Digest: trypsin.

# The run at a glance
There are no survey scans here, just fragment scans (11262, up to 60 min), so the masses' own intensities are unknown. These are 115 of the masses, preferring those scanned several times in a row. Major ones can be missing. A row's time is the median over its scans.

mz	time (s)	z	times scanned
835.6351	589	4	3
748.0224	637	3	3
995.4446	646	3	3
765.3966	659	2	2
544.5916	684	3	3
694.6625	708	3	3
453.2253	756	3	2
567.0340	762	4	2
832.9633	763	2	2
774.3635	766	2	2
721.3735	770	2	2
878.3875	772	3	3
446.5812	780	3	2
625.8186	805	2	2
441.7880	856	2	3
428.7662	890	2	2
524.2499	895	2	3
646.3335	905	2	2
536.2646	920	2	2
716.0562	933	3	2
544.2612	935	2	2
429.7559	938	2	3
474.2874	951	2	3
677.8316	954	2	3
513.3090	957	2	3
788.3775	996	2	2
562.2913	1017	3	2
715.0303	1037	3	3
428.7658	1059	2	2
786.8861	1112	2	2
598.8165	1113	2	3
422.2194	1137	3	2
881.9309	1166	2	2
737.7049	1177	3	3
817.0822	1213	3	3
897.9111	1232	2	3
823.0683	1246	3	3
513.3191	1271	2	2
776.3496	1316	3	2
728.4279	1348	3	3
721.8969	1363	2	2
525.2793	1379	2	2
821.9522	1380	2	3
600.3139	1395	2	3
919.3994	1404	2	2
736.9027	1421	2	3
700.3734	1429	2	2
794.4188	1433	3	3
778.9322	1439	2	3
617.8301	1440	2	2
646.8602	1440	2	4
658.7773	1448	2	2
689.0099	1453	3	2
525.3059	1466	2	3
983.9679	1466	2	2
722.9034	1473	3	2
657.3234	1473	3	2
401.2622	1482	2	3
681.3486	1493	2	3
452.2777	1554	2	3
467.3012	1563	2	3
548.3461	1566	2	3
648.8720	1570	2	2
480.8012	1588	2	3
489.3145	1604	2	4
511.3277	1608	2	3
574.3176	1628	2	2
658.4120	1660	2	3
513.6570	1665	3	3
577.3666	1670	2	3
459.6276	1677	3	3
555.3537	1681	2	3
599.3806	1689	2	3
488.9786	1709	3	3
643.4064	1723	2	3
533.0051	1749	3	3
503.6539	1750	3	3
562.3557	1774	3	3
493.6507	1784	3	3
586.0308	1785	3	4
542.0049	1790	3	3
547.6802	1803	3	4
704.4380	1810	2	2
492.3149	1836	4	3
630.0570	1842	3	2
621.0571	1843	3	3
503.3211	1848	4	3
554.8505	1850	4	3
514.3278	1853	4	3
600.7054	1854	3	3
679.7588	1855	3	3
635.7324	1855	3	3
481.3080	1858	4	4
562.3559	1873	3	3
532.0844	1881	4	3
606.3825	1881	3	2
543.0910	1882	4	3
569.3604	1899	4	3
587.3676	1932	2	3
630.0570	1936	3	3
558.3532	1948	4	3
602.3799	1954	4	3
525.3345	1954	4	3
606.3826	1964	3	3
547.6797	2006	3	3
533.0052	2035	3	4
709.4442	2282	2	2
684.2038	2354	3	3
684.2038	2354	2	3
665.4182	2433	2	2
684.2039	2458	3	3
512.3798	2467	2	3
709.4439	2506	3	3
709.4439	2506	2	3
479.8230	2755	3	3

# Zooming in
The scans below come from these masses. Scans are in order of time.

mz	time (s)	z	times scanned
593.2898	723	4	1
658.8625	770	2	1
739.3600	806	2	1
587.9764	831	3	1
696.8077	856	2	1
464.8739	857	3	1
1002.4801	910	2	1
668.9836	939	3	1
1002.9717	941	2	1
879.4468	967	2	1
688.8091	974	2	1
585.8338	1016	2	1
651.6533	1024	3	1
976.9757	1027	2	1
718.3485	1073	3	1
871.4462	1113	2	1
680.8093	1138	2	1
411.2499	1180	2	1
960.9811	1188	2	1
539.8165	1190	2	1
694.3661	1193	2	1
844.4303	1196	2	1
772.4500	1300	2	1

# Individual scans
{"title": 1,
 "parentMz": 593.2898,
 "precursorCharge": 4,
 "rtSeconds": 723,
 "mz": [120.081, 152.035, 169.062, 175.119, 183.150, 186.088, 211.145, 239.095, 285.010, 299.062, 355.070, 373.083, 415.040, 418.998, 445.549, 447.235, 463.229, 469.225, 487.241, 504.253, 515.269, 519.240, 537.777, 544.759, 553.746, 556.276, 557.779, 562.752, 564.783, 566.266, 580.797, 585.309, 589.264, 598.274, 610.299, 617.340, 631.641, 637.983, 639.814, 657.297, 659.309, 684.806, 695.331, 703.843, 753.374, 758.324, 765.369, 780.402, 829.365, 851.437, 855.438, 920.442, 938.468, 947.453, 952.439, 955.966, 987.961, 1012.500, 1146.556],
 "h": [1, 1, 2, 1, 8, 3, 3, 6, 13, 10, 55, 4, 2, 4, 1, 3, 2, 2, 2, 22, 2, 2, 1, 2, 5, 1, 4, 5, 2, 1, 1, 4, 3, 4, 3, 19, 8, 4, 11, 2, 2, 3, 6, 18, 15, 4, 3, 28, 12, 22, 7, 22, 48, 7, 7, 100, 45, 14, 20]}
Best candidate: GQPIAGGM[+15.9949]QRPDAHSAYLGGSQR [very strong, 99%]
Labelled peaks:
| m/z | ion |
|---|---|
| 955.97 | y19-CH4SO²⁺ |
| 938.47 | y9 |
| 987.96 | y19²⁺ |
| 780.40 | y7 |
| 504.25 | y5 |
| 920.44 | y18-CH4SO²⁺ |
| 851.44 | y8 |
| 1146.56 | y11 |
| 617.34 | y6 |
| 1012.50 | b10 |
| 183.15 | internal PI-CO |
| 952.44 | y18²⁺ |
| 211.15 | internal PI |
| 186.09 | b2 |
| 447.24 | y4 |
| 169.06 | b2-NH3 |
| 564.78 | y11-H2O²⁺ |
| 175.12 | y1 |

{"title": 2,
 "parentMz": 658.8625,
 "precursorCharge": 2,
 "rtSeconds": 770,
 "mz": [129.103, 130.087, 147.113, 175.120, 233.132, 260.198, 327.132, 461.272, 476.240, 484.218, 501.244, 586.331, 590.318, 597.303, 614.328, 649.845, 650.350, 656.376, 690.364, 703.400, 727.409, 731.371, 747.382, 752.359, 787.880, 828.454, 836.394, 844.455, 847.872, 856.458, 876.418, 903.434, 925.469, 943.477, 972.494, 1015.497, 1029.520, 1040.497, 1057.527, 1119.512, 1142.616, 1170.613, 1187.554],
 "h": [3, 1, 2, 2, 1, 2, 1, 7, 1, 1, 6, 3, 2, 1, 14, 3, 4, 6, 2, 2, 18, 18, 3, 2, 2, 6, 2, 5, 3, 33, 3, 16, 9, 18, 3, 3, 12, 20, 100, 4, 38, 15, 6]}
Best candidate: SRQEILESNLK [very strong, 99%]
Labelled peaks:
| m/z | ion |
|---|---|
| 1057.53 | b9 |
| 1142.62 | a10 |
| 856.46 | b7 |
| 1040.50 | b9-NH3 |
| 943.48 | b8 |
| 727.41 | b6 |
| 1170.61 | b10 |
| 614.33 | b5 |
| 925.47 | b8-H2O |
| 461.27 | y4 |
| 828.45 | a7 |
| 501.24 | b4 |
| 650.35 | precursor-NH3²⁺ |
| 129.10 | y1-H2O |
| 586.33 | a5 |
| 703.40 | y6 |
| 260.20 | y2 |
| 147.11 | y1 |
| 590.32 | y5 |
| 597.30 | b5-NH3 |
| 130.09 | y1-NH3 |
| 484.22 | b4-NH3 |

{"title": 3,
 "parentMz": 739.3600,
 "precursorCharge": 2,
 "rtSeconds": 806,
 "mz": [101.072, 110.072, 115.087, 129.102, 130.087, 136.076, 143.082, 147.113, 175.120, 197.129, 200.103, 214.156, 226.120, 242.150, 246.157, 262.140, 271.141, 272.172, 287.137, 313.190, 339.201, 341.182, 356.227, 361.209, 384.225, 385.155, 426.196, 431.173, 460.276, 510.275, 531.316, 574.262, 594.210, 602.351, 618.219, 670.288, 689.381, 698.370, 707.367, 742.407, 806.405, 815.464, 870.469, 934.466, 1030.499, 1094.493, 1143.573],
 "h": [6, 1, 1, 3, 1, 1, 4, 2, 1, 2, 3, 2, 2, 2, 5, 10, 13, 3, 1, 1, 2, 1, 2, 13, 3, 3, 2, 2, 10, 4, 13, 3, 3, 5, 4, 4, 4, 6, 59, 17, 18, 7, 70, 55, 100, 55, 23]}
Best candidate: AAQLC[+57.0215]GAGM[+15.9949]AAVVDK [very strong, 99%]
Labelled peaks:
| m/z | ion |
|---|---|
| 1030.50 | y11-CH4SO |
| 870.47 | y10-CH4SO |
| 707.37 | precursor-CH4SO²⁺ |
| 934.47 | y10 |
| 1094.49 | y11 |
| 806.41 | y8 |
| 742.41 | y8-CH4SO |
| 271.14 | b3 |
| 531.32 | y5 |
| 361.21 | y3 |
| 262.14 | y2 |
| 460.28 | y4 |
| 101.07 | immonium Q |
| 602.35 | y6 |
| 143.08 | b2 |
| 129.10 | y1-H2O |
| 384.23 | b4 |
| 242.15 | internal AAV |
| 147.11 | y1 |
| 356.23 | a4 |
| 115.09 | a2 |
| 130.09 | y1-NH3 |

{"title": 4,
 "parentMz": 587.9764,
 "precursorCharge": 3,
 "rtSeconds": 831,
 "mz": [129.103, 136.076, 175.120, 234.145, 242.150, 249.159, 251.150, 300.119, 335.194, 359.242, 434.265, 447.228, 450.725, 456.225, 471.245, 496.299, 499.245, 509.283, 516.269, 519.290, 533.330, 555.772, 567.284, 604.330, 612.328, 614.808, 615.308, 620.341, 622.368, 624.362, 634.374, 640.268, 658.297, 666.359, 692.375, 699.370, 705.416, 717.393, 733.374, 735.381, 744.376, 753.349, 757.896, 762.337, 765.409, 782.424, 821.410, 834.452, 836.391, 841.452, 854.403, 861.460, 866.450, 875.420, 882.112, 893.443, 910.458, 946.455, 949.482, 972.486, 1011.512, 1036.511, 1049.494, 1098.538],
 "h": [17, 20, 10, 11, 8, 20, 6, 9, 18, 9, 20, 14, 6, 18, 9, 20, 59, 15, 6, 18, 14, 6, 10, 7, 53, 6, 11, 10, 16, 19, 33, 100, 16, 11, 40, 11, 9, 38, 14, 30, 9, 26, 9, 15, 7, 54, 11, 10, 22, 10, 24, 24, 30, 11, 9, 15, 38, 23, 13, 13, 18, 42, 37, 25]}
Best candidate: QHLHLPSDEATVVTSK [very strong, 99%]
Labelled peaks:
| m/z | ion |
|---|---|
| 499.25 | b4-NH3 |
| 612.33 | b5-NH3 |
| 1036.51 | y10 |
| 910.46 | b8-H2O |
| 634.37 | y6 |
| 434.27 | y4 |
| 456.23 | b8-NH3²⁺ |
| 335.19 | y3 |
| 129.10 | y1-H2O |
| 533.33 | y5 |
| 949.48 | y9 |
| 234.15 | y2 |
| 615.31 | b11²⁺ |
| 834.45 | y8 |
| 567.28 | y11²⁺ |
| 705.42 | y7 |
| 300.12 | internal PSD |
| 516.27 | b4 |
| 555.77 | b10-H2O²⁺ |

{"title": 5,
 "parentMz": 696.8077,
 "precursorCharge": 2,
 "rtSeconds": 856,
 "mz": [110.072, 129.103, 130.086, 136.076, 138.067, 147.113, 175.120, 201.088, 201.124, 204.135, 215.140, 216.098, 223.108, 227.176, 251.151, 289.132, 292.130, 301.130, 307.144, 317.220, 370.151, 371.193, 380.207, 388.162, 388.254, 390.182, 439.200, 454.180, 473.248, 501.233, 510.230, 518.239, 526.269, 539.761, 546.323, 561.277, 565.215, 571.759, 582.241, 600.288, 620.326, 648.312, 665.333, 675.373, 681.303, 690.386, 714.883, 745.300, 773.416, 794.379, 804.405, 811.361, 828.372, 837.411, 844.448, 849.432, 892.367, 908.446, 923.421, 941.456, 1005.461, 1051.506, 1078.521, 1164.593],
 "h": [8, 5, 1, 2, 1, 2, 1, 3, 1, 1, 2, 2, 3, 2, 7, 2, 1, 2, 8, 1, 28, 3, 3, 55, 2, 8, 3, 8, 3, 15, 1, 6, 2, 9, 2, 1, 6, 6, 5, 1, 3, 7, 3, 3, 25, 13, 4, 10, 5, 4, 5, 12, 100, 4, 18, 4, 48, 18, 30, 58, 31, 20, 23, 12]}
Best candidate: SYHIFYQM[+15.9949]C[+57.0215]K [very strong, 99%]
Labelled peaks:
| m/z | ion |
|---|---|
| 828.37 | y6-CH4SO |
| 941.46 | y7-CH4SO |
| 388.16 | b3 |
| 892.37 | y6 |
| 1005.46 | y7 |
| 370.15 | b3-H2O |
| 681.30 | y5-CH4SO |
| 1078.52 | y8-CH4SO |
| 745.30 | y5 |
| 539.76 | y8-CH4SO²⁺ |
| 390.18 | y3-CH4SO |
| 307.14 | y2 |
| 110.07 | immonium H |
| 454.18 | y3 |
| 648.31 | b5 |
| 518.24 | y4-CH4SO |
| 571.76 | y8²⁺ |
| 565.22 | y4-NH3 |
| 129.10 | y1-H2O |
| 582.24 | y4 |
| 439.20 | internal FYQ |
| 223.11 | a2 |
| 147.11 | y1 |
| 289.13 | y2-H2O |
| 136.08 | immonium Y |
| 130.09 | y1-NH3 |
Probably mixed in: AEIGIAM[+15.9949]GSGTAVAK [z=2] - b2 201.09, y3 317.22, b4 371.19, y4 388.25, y6 546.32, y9 837.41, y10 908.45

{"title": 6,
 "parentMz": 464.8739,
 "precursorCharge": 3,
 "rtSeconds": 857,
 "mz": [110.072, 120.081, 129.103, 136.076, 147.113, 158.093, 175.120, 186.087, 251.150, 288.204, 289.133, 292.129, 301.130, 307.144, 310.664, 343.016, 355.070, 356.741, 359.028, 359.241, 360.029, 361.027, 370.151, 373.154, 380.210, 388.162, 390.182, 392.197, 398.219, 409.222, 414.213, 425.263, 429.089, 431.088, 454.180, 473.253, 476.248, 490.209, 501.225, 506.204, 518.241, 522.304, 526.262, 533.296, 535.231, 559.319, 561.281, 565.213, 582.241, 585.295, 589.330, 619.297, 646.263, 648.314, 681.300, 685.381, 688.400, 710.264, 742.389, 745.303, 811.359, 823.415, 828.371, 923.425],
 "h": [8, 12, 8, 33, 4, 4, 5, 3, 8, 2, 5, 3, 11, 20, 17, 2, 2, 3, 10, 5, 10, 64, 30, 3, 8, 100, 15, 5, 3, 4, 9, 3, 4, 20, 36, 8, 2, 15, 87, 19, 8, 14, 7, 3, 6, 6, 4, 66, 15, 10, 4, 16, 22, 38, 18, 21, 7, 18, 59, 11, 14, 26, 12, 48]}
Same neutral mass as scan 5, at another charge and at about the same time. Shared peaks include that scan's b3, b5, y1, y2, y3, y4 and y5.
Best candidate: SYHIFYQM[+15.9949]C[+57.0215]K [very strong, 99%]
Labelled peaks:
| m/z | ion |
|---|---|
| 388.16 | b3 |
| 565.21 | y4-NH3 |
| 648.31 | b5 |
| 454.18 | y3 |
| 136.08 | immonium Y |
| 370.15 | b3-H2O |
| 307.14 | y2 |
| 681.30 | y5-CH4SO |
| 390.18 | y3-CH4SO |
| 582.24 | y4 |
| 828.37 | y6-CH4SO |
| 120.08 | immonium F |
| 745.30 | y5 |
| 414.21 | internal YHI |
| 518.24 | y4-CH4SO |
| 110.07 | immonium H |
| 129.10 | y1-H2O |
| 535.23 | b8-NH3²⁺ |
| 289.13 | y2-H2O |
| 147.11 | y1 |
| 561.28 | internal YHIF |
| 398.22 | internal HIF |
| 373.15 | y5²⁺ |

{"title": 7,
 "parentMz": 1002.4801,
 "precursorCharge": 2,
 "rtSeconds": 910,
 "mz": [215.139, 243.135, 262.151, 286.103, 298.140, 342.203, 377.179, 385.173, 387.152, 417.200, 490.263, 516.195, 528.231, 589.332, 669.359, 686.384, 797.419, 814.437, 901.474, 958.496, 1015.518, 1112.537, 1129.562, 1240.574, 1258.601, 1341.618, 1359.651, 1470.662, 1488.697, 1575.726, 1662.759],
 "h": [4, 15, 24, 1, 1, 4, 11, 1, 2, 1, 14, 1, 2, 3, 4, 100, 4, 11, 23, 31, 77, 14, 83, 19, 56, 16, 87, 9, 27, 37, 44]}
Best candidate: LEVSSETENGGSQPVLDSR [very strong, 99%]
Labelled peaks:
| m/z | ion |
|---|---|
| 686.38 | y6 |
| 1359.65 | y13 |
| 1129.56 | y11 |
| 1015.52 | y10 |
| 1258.60 | y12 |
| 1662.76 | y16 |
| 1575.73 | y15 |
| 958.50 | y9 |
| 1488.70 | y14 |
| 262.15 | y2 |
| 901.47 | y8 |
| 243.14 | b2 |
| 1112.54 | y11-NH3 |
| 490.26 | y4 |
| 814.44 | y7 |
| 377.18 | y3 |
| 669.36 | y6-NH3 |
| 797.42 | y7-NH3 |
| 215.14 | a2 |
| 342.20 | b3 |
| 589.33 | y5 |

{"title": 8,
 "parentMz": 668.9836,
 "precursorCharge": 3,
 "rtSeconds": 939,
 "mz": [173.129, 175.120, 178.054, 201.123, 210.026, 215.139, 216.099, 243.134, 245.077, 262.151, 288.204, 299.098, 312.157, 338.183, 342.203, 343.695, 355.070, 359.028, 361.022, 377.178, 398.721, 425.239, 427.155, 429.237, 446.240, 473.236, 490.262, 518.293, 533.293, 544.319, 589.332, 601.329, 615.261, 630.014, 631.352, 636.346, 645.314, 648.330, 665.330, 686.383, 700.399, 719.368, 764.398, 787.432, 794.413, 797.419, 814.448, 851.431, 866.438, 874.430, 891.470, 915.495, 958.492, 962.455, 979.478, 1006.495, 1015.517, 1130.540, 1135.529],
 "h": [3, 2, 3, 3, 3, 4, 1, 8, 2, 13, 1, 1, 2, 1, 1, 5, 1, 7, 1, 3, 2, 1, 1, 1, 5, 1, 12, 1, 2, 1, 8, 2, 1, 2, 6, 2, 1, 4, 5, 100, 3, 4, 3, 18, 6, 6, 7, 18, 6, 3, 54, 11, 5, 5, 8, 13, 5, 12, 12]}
Compared with scan 7, the neutral mass is about 0.98 Da heavier. Shared peaks include that scan's y2, y3, y4, y5, y6, y7, y9 and y10. Moved by the same mass: scan 7's y11 to 1130.54.
Best candidate: LEVSSETEN[+0.9840]GGSQPVLDSR [strong, 90%]
Labelled peaks:
| m/z | ion |
|---|---|
| 686.38 | y6 |
| 262.15 | y2 |
| 1130.54 | y11 |
| 490.26 | y4 |
| 243.13 | b2 |
| 589.33 | y5 |
| 814.45 | y7 |
| 797.42 | y7-NH3 |
| 958.49 | y9 |
| 1015.52 | y10 |
| 343.70 | y6²⁺ |
| 215.14 | a2 |
| 377.18 | y3 |
| 245.08 | internal EN[+0.9840] |
| 175.12 | y1 |
| 398.72 | y7-H2O²⁺ |
| 342.20 | b3 |
| 216.10 | internal SQ |
| 645.31 | b6 |
| 429.24 | b4 |
| 425.24 | internal PVLD |
| 473.24 | y4-NH3 |

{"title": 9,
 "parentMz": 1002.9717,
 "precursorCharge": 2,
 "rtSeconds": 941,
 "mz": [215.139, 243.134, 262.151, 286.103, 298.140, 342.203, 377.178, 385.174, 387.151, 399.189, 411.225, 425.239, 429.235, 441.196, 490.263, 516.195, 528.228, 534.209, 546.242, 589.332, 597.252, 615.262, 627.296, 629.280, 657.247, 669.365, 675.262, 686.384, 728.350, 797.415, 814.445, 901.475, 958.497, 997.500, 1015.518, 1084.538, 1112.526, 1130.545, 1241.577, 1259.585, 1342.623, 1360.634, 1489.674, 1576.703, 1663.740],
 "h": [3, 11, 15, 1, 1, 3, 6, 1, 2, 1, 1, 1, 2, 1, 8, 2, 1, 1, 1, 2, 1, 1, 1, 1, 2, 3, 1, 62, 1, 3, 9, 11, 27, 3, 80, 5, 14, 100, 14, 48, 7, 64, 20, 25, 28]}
The same neutral mass as scan 8, at another charge and at about the same time. The peaks in common include that scan's y3, y4, y5, y6, y7, y9, y10 and y11.
Best candidate: LEVSSETEN[+0.9840]GGSQPVLDSR [very strong, 99%]
Labelled peaks:
| m/z | ion |
|---|---|
| 1130.55 | y11 |
| 1015.52 | y10 |
| 1360.63 | y13 |
| 686.38 | y6 |
| 1259.59 | y12 |
| 1663.74 | y16 |
| 958.50 | y9 |
| 1576.70 | y15 |
| 1489.67 | y14 |
| 262.15 | y2 |
| 1112.53 | y11-H2O |
| 1241.58 | y12-H2O |
| 901.48 | y8 |
| 243.13 | b2 |
| 814.45 | y7 |
| 490.26 | y4 |
| 1342.62 | y13-H2O |
| 377.18 | y3 |
| 997.50 | y10-H2O |
| 797.42 | y7-NH3 |
| 215.14 | a2 |
| 342.20 | b3 |
| 589.33 | y5 |
| 429.24 | b4 |
| 728.35 | b7-H2O |
| 425.24 | internal PVLD |
| 411.23 | b4-H2O |
| 627.30 | b6-H2O |

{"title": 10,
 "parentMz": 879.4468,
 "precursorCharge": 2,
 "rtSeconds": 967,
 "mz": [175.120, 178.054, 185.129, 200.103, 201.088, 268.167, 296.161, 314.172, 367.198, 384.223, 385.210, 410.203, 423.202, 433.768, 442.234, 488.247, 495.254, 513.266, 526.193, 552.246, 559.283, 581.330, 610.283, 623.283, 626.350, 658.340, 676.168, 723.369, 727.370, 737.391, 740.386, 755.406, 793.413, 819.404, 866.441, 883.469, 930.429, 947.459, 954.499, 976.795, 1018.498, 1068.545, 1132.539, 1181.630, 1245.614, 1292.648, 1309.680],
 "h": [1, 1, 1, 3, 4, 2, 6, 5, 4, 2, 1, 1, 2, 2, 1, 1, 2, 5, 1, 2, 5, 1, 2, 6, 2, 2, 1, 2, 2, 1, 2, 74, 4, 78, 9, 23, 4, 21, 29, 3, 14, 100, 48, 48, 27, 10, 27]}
Best candidate: EALAQLNAQPVAEM[+15.9949]TR [very strong, 99%]
Labelled peaks:
| m/z | ion |
|---|---|
| 1068.55 | y10-CH4SO |
| 819.40 | y7 |
| 755.41 | y7-CH4SO |
| 1132.54 | y10 |
| 1181.63 | y11-CH4SO |
| 954.50 | y9-CH4SO |
| 1309.68 | y12-CH4SO |
| 1245.61 | y11 |
| 883.47 | y8-CH4SO |
| 947.46 | y8 |
| 1018.50 | y9 |
| 623.28 | y5 |
| 296.16 | b3-H2O |
| 513.27 | b5 |
| 314.17 | b3 |
| 559.28 | y5-CH4SO |
| 793.41 | b8-H2O |
| 930.43 | y8-NH3 |
| 367.20 | b4-H2O |
| 201.09 | b2 |
| 200.10 | internal AQ |
| 384.22 | internal ALAQ |
| 423.20 | y3 |
| 626.35 | b6 |
| 552.25 | y4 |
| 740.39 | b7 |
| 495.25 | b5-H2O |
| 268.17 | internal PVA |
| 723.37 | b7-NH3 |
| 488.25 | y4-CH4SO |
| 385.21 | b4 |
| 175.12 | y1 |
| 185.13 | internal AL |

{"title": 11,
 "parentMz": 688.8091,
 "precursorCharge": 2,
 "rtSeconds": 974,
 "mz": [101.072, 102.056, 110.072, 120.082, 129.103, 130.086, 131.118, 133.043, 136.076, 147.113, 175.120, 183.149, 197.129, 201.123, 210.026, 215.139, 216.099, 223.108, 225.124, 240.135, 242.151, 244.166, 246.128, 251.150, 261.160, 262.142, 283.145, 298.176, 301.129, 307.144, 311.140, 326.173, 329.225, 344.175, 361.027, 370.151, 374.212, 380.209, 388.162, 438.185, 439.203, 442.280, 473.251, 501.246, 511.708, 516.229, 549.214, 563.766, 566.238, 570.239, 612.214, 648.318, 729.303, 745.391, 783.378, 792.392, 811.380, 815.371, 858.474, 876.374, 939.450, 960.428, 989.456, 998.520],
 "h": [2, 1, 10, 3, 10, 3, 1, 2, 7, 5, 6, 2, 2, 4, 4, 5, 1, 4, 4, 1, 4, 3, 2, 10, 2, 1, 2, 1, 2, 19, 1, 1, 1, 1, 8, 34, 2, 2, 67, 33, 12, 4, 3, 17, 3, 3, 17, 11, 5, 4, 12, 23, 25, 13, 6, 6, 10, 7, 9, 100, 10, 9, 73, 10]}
Against scan 6, this peptide measures about 16.00 Da lighter. Shared peaks include scan 6's b3, b5, y1 and y2. Moved by the same mass: scan 6's y3 to 438.19, y4 to 566.24, y5 to 729.30.
Best candidate: SYHIFYQMC[+57.0215]K [very strong, 99%]
Labelled peaks:
| m/z | ion |
|---|---|
| 876.37 | y6 |
| 989.46 | y7 |
| 388.16 | b3 |
| 370.15 | b3-H2O |
| 438.19 | y3 |
| 729.30 | y5 |
| 648.32 | b5 |
| 307.14 | y2 |
| 501.25 | b4 |
| 549.21 | y4-NH3 |
| 563.77 | y8²⁺ |
| 939.45 | b7 |
| 811.38 | b6 |
| 251.15 | internal HI |
| 129.10 | y1-H2O |
| 110.07 | immonium H |
| 136.08 | immonium Y |
| 566.24 | y4 |
| 147.11 | y1 |
| 223.11 | a2 |
| 570.24 | internal FYQM |
| 130.09 | y1-NH3 |
| 120.08 | immonium F |
| 473.25 | a4 |
| 261.16 | internal IF |
| 133.04 | immonium C(cam) |
| 301.13 | internal YH |
| 283.15 | internal FY-CO |
| 101.07 | immonium Q |
| 311.14 | internal FY |

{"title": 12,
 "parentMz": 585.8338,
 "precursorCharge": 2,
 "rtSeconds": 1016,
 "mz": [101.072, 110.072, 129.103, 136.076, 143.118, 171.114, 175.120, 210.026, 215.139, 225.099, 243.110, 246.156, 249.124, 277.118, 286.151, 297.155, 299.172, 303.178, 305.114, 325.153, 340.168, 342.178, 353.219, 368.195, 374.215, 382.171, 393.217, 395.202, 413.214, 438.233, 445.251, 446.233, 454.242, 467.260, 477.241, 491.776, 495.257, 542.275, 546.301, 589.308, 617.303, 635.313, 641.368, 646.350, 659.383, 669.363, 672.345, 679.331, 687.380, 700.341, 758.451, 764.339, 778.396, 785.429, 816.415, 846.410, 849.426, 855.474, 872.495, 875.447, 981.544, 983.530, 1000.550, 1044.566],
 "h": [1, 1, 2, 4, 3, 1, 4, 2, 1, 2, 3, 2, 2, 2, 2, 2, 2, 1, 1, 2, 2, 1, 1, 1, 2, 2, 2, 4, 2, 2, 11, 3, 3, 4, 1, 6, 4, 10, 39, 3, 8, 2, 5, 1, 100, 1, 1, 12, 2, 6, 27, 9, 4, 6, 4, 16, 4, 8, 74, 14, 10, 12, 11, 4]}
Best candidate: GLQNVLTAAQR [very strong, 99%]
Labelled peaks:
| m/z | ion |
|---|---|
| 659.38 | y6 |
| 872.50 | y8 |
| 546.30 | y5 |
| 758.45 | y7 |
| 983.53 | y9-NH3 |
| 1000.55 | y9 |
| 445.25 | y4 |
| 855.47 | y8-NH3 |
| 491.78 | y9-H2O²⁺ |
| 641.37 | y6-H2O |
| 495.26 | b5-NH3 |
| 175.12 | y1 |
| 395.20 | b4-H2O |
| 143.12 | a2 |
| 243.11 | internal QN |
| 374.22 | y3 |
| 299.17 | b3 |
| 413.21 | b4 |
| 286.15 | y2-NH3 |
| 101.07 | immonium Q |
| 171.11 | b2 |
| 342.18 | internal QNV |
| 215.14 | internal LT |
| 303.18 | y2 |

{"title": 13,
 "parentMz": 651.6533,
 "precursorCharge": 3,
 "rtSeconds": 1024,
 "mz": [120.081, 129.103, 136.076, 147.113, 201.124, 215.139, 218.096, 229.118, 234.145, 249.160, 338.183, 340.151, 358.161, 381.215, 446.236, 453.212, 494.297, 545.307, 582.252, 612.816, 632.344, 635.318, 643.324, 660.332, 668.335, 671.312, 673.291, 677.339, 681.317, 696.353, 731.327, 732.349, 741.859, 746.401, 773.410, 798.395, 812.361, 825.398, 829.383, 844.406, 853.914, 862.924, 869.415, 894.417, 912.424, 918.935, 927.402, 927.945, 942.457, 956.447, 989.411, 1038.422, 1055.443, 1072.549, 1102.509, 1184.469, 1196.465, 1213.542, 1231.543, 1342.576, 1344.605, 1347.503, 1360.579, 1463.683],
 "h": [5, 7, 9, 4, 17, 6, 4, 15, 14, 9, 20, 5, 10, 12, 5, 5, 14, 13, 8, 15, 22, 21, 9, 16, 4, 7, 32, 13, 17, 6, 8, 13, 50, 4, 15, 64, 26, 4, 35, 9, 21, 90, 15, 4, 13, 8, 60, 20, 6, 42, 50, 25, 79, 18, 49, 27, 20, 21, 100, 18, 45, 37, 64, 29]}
Best candidate: VEEIEEGRVSESDLFSK [very strong, 99%]
Labelled peaks:
| m/z | ion |
|---|---|
| 862.92 | y15²⁺ |
| 798.40 | y14²⁺ |
| 741.86 | y13²⁺ |
| 853.91 | y15-H2O²⁺ |
| 201.12 | a2 |
| 229.12 | b2 |
| 612.82 | y11²⁺ |
| 494.30 | y4 |
| 234.15 | y2 |
| 912.42 | y8 |
| 677.34 | y12²⁺ |
| 381.22 | y3 |
| 358.16 | b3 |
| 918.94 | y16-NH3²⁺ |
| 129.10 | y1-H2O |
| 942.46 | b8 |
| 696.35 | y6 |
| 120.08 | immonium F |
| 340.15 | b3-H2O |
| 894.42 | y8-H2O |
| 825.40 | y7 |
| 147.11 | y1 |
| 668.34 | y12-H2O²⁺ |

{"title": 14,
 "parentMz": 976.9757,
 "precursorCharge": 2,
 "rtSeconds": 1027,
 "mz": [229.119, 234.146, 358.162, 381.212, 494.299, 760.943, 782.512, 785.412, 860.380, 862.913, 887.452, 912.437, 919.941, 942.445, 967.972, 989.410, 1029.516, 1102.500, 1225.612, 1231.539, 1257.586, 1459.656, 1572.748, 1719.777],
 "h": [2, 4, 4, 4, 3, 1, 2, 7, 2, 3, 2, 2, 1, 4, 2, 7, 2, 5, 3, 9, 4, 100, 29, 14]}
The same neutral mass as scan 13, in a different charge state and at about the same time. The peaks in common include scan 13's b2, b3, b8, y2, y3, y4, y8 and y15²⁺.
Best candidate: VEEIEEGRVSESDLFSK [very strong, 99%]
Labelled peaks:
| m/z | ion |
|---|---|
| 1459.66 | b13 |
| 1572.75 | b14 |
| 1719.78 | b15 |
| 942.45 | b8 |
| 381.21 | y3 |
| 358.16 | b3 |
| 1257.59 | b11 |
| 234.15 | y2 |
| 494.30 | y4 |
| 862.91 | y15²⁺ |
| 229.12 | b2 |
| 912.44 | y8 |
| 967.97 | precursor-H2O²⁺ |

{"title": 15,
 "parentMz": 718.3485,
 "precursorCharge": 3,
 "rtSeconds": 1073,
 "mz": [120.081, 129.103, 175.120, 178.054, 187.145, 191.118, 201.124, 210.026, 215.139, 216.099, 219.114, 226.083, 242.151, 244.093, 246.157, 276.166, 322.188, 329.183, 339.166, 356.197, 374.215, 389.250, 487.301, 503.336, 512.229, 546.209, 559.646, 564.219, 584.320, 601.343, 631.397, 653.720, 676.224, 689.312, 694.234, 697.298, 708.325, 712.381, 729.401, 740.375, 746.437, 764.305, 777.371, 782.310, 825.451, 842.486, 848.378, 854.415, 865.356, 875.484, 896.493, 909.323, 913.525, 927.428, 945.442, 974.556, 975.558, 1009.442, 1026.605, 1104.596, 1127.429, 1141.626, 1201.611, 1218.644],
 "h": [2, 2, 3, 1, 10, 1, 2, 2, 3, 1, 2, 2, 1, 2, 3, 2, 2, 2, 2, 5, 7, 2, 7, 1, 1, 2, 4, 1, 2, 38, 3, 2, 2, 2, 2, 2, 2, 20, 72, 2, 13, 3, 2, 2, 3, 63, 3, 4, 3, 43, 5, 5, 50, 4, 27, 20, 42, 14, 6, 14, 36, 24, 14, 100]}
Best candidate: FASQGGSM[+15.9949]TEDLALQNIQAR [very strong, 99%]
Labelled peaks:
| m/z | ion |
|---|---|
| 729.40 | y6 |
| 842.49 | y7 |
| 913.53 | y8 |
| 601.34 | y5 |
| 1127.43 | b11 |
| 1141.63 | y10 |
| 712.38 | y6-NH3 |
| 487.30 | y4 |
| 374.22 | y3 |
| 1026.61 | y9 |
| 896.49 | y8-NH3 |
| 865.36 | b9-H2O |
| 764.31 | b8-H2O |
| 175.12 | y1 |
| 246.16 | y2 |
| 825.45 | y7-NH3 |
| 219.11 | b2 |
| 782.31 | b8 |
| 120.08 | immonium F |
| 584.32 | y5-NH3 |
| 242.15 | internal LQ |
| 191.12 | a2 |
| 216.10 | internal SQ |

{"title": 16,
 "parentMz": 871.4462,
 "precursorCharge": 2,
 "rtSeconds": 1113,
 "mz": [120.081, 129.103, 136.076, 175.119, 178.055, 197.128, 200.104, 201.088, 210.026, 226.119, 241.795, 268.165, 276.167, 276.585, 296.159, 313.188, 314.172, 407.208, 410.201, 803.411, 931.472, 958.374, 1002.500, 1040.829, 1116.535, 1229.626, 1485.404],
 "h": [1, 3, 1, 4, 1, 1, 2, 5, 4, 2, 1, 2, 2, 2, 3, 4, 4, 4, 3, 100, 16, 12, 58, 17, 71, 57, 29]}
Relative to scan 10, the neutral mass is about 16.00 Da lighter. Recurring here: scan 10's b2, b3 and y1. Moved by the same mass: scan 10's y3 to 407.21, y7 to 803.41, y8 to 931.47, y9 to 1002.50, y10 to 1116.54.
Best candidate: EALAQLNAQPVAEMTR [very strong, 99%]
Labelled peaks:
| m/z | ion |
|---|---|
| 803.41 | y7 |
| 1116.54 | y10 |
| 1002.50 | y9 |
| 1229.63 | y11 |
| 931.47 | y8 |
| 201.09 | b2 |
| 313.19 | internal LAQ |
| 175.12 | y1 |
| 314.17 | b3 |
| 407.21 | y3 |
| 296.16 | b3-H2O |
| 226.12 | internal QP |
| 268.17 | internal PVA |
| 276.17 | y2 |
| 200.10 | internal AQ |
| 197.13 | internal PV |

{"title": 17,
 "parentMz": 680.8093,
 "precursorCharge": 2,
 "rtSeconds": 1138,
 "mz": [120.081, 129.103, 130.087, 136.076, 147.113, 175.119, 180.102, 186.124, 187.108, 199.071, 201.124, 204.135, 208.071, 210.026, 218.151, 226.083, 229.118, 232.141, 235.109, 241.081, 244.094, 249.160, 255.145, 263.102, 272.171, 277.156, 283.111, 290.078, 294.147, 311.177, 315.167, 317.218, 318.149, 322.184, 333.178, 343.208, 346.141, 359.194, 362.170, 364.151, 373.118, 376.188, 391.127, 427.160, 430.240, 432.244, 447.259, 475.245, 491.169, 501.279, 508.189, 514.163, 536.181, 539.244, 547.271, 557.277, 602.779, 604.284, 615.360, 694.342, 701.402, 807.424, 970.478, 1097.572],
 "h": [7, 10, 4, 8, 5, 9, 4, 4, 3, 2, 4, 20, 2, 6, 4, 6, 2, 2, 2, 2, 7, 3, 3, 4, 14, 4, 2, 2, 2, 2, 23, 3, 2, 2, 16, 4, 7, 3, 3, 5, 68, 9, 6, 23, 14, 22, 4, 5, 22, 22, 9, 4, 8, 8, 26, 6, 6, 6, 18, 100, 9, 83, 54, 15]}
Best candidate: ENM[+15.9949]YLFDVEGK [very strong, 99%]
Labelled peaks:
| m/z | ion |
|---|---|
| 694.34 | y6 |
| 807.42 | y7 |
| 373.12 | b3-H2O |
| 970.48 | y8 |
| 547.27 | y5 |
| 315.17 | y3-H2O |
| 432.24 | y4 |
| 204.14 | y2 |
| 333.18 | y3 |
| 129.10 | y1-H2O |
| 376.19 | internal LFD |
| 136.08 | immonium Y |
| 536.18 | b4-H2O |
| 244.09 | b2 |
| 120.08 | immonium F |
| 391.13 | b3 |
| 226.08 | b2-H2O |
| 147.11 | y1 |
| 201.12 | internal VE-CO |
| 263.10 | internal FD |
| 186.12 | y2-H2O |
| 277.16 | internal YL |
| 130.09 | y1-NH3 |
| 362.17 | internal FDV |
| 187.11 | y2-NH3 |
| 249.16 | internal YL-CO |
| 235.11 | internal FD-CO |
| 229.12 | internal VE |

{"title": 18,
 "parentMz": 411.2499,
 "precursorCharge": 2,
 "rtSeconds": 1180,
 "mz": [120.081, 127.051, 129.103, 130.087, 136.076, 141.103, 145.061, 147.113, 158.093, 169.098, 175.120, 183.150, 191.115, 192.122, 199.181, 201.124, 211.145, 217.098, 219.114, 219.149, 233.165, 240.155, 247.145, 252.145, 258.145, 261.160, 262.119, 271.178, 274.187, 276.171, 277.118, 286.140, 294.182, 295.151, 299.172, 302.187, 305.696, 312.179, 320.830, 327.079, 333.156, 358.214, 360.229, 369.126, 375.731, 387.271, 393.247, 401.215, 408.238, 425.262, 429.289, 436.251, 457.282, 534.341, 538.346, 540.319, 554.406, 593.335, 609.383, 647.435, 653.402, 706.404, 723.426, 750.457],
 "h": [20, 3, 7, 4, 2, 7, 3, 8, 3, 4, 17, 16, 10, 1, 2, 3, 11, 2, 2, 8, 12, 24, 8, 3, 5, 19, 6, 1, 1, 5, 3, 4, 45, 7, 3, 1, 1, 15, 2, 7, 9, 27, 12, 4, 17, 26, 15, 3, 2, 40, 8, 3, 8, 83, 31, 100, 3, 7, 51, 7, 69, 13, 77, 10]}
Best candidate: APIFVFK [very strong, 99%]
Labelled peaks:
| m/z | ion |
|---|---|
| 540.32 | y4 |
| 653.40 | y5 |
| 294.18 | y2 |
| 358.21 | internal PIF |
| 120.08 | immonium F |
| 375.73 | y6²⁺ |
| 393.25 | y3 |
| 360.23 | internal IFV |
| 750.46 | y6 |
| 457.28 | internal PIFV |
| 147.11 | y1 |
| 129.10 | y1-H2O |
| 141.10 | a2 |
| 276.17 | y2-H2O |
| 130.09 | y1-NH3 |
| 169.10 | b2 |

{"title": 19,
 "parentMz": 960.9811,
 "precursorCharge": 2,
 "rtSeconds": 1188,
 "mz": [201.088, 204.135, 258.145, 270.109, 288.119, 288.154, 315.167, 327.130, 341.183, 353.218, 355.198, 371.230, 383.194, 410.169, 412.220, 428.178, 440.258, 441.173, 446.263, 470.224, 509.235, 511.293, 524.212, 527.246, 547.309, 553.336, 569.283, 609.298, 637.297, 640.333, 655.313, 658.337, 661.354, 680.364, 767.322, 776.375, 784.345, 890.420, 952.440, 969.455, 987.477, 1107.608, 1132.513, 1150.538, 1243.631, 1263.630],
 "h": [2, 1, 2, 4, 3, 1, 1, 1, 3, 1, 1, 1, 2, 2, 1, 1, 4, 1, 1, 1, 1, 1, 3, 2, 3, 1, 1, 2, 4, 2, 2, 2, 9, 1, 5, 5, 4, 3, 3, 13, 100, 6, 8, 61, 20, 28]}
Best candidate: AESISAVLYPNDNTLEGK [very strong, 99%]
Labelled peaks:
| m/z | ion |
|---|---|
| 987.48 | y9 |
| 1150.54 | y10 |
| 1263.63 | y11 |
| 969.46 | y9-H2O |
| 661.35 | y6 |
| 776.38 | y7 |
| 270.11 | b3-H2O |
| 547.31 | y5 |
| 288.12 | b3 |
| 890.42 | y8 |
| 383.19 | b4-H2O |
| 640.33 | b7-H2O |
| 201.09 | b2 |
| 658.34 | b7 |
| 258.15 | internal SAV |
| 327.13 | internal PND |
| 371.23 | internal ISAV |
| 441.17 | internal PNDN |
| 446.26 | y4 |
| 470.22 | b5-H2O |
| 204.14 | y2 |
| 315.17 | y3-H2O |
| 288.15 | internal SIS |

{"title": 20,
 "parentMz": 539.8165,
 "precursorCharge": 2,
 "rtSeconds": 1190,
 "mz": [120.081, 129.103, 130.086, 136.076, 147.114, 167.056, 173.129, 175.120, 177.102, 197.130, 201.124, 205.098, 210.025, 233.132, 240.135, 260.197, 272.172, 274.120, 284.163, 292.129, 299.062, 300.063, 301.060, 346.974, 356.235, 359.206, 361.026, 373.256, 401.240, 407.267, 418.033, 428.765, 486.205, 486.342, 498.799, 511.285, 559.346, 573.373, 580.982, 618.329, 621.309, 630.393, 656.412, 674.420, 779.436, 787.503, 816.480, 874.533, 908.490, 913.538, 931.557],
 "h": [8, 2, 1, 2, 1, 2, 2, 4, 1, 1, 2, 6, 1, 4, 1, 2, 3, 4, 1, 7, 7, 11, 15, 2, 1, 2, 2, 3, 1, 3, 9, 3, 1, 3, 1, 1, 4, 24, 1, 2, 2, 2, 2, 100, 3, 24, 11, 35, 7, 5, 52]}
Best candidate: FGSITSLVVR [very strong, 99%]
Labelled peaks:
| m/z | ion |
|---|---|
| 674.42 | y6 |
| 931.56 | y9 |
| 874.53 | y8 |
| 573.37 | y5 |
| 787.50 | y7 |
| 120.08 | immonium F |
| 292.13 | b3 |
| 205.10 | b2 |
| 175.12 | y1 |
| 274.12 | b3-H2O |
| 428.77 | y8-H2O²⁺ |
| 486.34 | y4 |
| 373.26 | y3 |
| 173.13 | internal SI-CO |
| 656.41 | y6-H2O |
| 201.12 | internal SI |
| 401.24 | internal TSLV |
| 177.10 | a2 |

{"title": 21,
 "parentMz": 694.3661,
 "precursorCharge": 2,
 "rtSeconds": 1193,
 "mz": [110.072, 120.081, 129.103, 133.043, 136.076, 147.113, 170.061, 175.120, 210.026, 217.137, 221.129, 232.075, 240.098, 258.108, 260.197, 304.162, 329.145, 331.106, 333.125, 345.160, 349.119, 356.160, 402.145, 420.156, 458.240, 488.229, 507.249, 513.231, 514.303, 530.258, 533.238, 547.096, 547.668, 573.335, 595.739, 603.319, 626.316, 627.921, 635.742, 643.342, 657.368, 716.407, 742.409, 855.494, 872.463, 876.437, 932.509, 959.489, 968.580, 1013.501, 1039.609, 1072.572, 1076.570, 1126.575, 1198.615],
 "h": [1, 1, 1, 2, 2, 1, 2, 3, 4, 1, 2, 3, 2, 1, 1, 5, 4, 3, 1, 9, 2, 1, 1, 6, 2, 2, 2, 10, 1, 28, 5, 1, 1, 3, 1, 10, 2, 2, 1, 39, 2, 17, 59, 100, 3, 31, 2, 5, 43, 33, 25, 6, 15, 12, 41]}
Best candidate: STC[+57.0215]ALLVLPEER [very strong, 99%]
Labelled peaks:
| m/z | ion |
|---|---|
| 855.49 | y7 |
| 742.41 | y6 |
| 968.58 | y8 |
| 643.34 | y5 |
| 530.26 | y4 |
| 1039.61 | y9 |
| 513.23 | y4-NH3 |
| 345.16 | internal C[+57.0215]AL |
| 420.16 | b4 |
| 304.16 | y2 |
| 533.24 | b5 |
| 175.12 | y1 |
| 331.11 | b3-H2O |
| 232.08 | internal C[+57.0215]A |
| 349.12 | b3 |
| 626.32 | y5-NH3 |
| 133.04 | immonium C(cam) |
| 402.15 | b4-H2O |
| 333.13 | internal TC[+57.0215]A |

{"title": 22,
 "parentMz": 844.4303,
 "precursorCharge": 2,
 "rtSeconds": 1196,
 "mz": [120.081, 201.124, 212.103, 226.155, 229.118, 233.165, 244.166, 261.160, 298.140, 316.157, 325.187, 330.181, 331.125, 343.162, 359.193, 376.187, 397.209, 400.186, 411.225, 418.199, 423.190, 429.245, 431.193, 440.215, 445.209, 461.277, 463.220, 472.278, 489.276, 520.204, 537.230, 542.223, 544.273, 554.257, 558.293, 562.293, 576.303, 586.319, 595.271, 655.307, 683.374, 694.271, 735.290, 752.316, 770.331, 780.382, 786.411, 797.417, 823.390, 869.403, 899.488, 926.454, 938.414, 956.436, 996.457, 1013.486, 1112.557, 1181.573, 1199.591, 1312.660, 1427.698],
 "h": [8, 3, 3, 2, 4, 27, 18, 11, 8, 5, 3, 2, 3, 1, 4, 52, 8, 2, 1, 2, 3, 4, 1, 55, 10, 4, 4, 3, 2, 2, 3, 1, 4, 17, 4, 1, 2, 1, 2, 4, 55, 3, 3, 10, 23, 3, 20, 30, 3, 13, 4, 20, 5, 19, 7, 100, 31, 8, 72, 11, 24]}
Best candidate: FIDLSVSENPNLDPK [very strong, 99%]
Labelled peaks:
| m/z | ion |
|---|---|
| 1013.49 | y9 |
| 1199.59 | y11 |
| 683.37 | y6 |
| 440.22 | internal PNLD |
| 376.19 | b3 |
| 1112.56 | y10 |
| 797.42 | y7 |
| 233.17 | a2 |
| 1427.70 | y13 |
| 926.45 | y8 |
| 244.17 | y2 |
| 261.16 | b2 |
| 120.08 | immonium F |
| 1181.57 | y11-H2O |
| 996.46 | y9-NH3 |
| 359.19 | y3 |
| 229.12 | internal ID |
| 461.28 | a4 |
| 558.29 | b5-H2O |
| 212.10 | internal NP |
| 201.12 | internal LS |
| 780.38 | y7-NH3 |
| 331.13 | internal SEN |
| 472.28 | y4 |
| 325.19 | internal PNL |
| 226.16 | y2-H2O |
| 576.30 | b5 |
| 489.28 | b4 |
| 343.16 | internal NLD |
| 586.32 | y5 |

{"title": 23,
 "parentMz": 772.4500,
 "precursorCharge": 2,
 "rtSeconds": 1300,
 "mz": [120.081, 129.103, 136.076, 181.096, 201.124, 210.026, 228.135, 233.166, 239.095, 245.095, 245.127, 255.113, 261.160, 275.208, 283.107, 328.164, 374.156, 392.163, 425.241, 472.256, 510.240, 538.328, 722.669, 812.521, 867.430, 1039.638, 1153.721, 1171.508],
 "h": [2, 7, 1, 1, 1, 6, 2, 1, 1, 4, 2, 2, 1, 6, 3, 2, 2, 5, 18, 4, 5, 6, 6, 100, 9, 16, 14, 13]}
Best candidate: M[+15.9949]PFINIPVLDIKK [strong, 90%]
Labelled peaks:
| m/z | ion |
|---|---|
| 812.52 | y7 |
| 425.24 | internal PVLD |
| 1039.64 | y9 |
| 129.10 | y1-H2O |
| 275.21 | y2 |
| 392.16 | b3 |
| 245.10 | b2 |
| 472.26 | internal PFIN |
| 328.16 | b3-CH4SO |
| 120.08 | immonium F |
| 374.16 | b3-H2O |
| 245.13 | internal PF |
| 228.14 | internal IN |
| 233.17 | internal FI-CO |
| 261.16 | internal FI |
| 181.10 | b2-CH4SO |

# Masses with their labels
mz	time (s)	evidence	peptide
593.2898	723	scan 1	GQPIAGGM[+15.9949]QRPDAHSAYLGGSQR
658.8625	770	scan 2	SRQEILESNLK
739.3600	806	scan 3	AAQLC[+57.0215]GAGM[+15.9949]AAVVDK
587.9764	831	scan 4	QHLHLPSDEATVVTSK
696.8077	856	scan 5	SYHIFYQM[+15.9949]C[+57.0215]K
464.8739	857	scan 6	SYHIFYQM[+15.9949]C[+57.0215]K
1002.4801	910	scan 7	LEVSSETENGGSQPVLDSR
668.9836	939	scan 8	LEVSSETEN[+0.9840]GGSQPVLDSR
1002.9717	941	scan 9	LEVSSETEN[+0.9840]GGSQPVLDSR
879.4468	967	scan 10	EALAQLNAQPVAEM[+15.9949]TR
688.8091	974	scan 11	SYHIFYQMC[+57.0215]K
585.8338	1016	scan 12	GLQNVLTAAQR
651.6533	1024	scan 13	VEEIEEGRVSESDLFSK
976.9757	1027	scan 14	VEEIEEGRVSESDLFSK
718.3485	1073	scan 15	FASQGGSM[+15.9949]TEDLALQNIQAR
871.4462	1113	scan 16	EALAQLNAQPVAEMTR
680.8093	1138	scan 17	ENM[+15.9949]YLFDVEGK
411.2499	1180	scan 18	APIFVFK
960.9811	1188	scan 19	AESISAVLYPNDNTLEGK
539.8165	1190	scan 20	FGSITSLVVR
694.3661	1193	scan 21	STC[+57.0215]ALLVLPEER
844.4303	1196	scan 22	FIDLSVSENPNLDPK
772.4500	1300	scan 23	M[+15.9949]PFINIPVLDIKK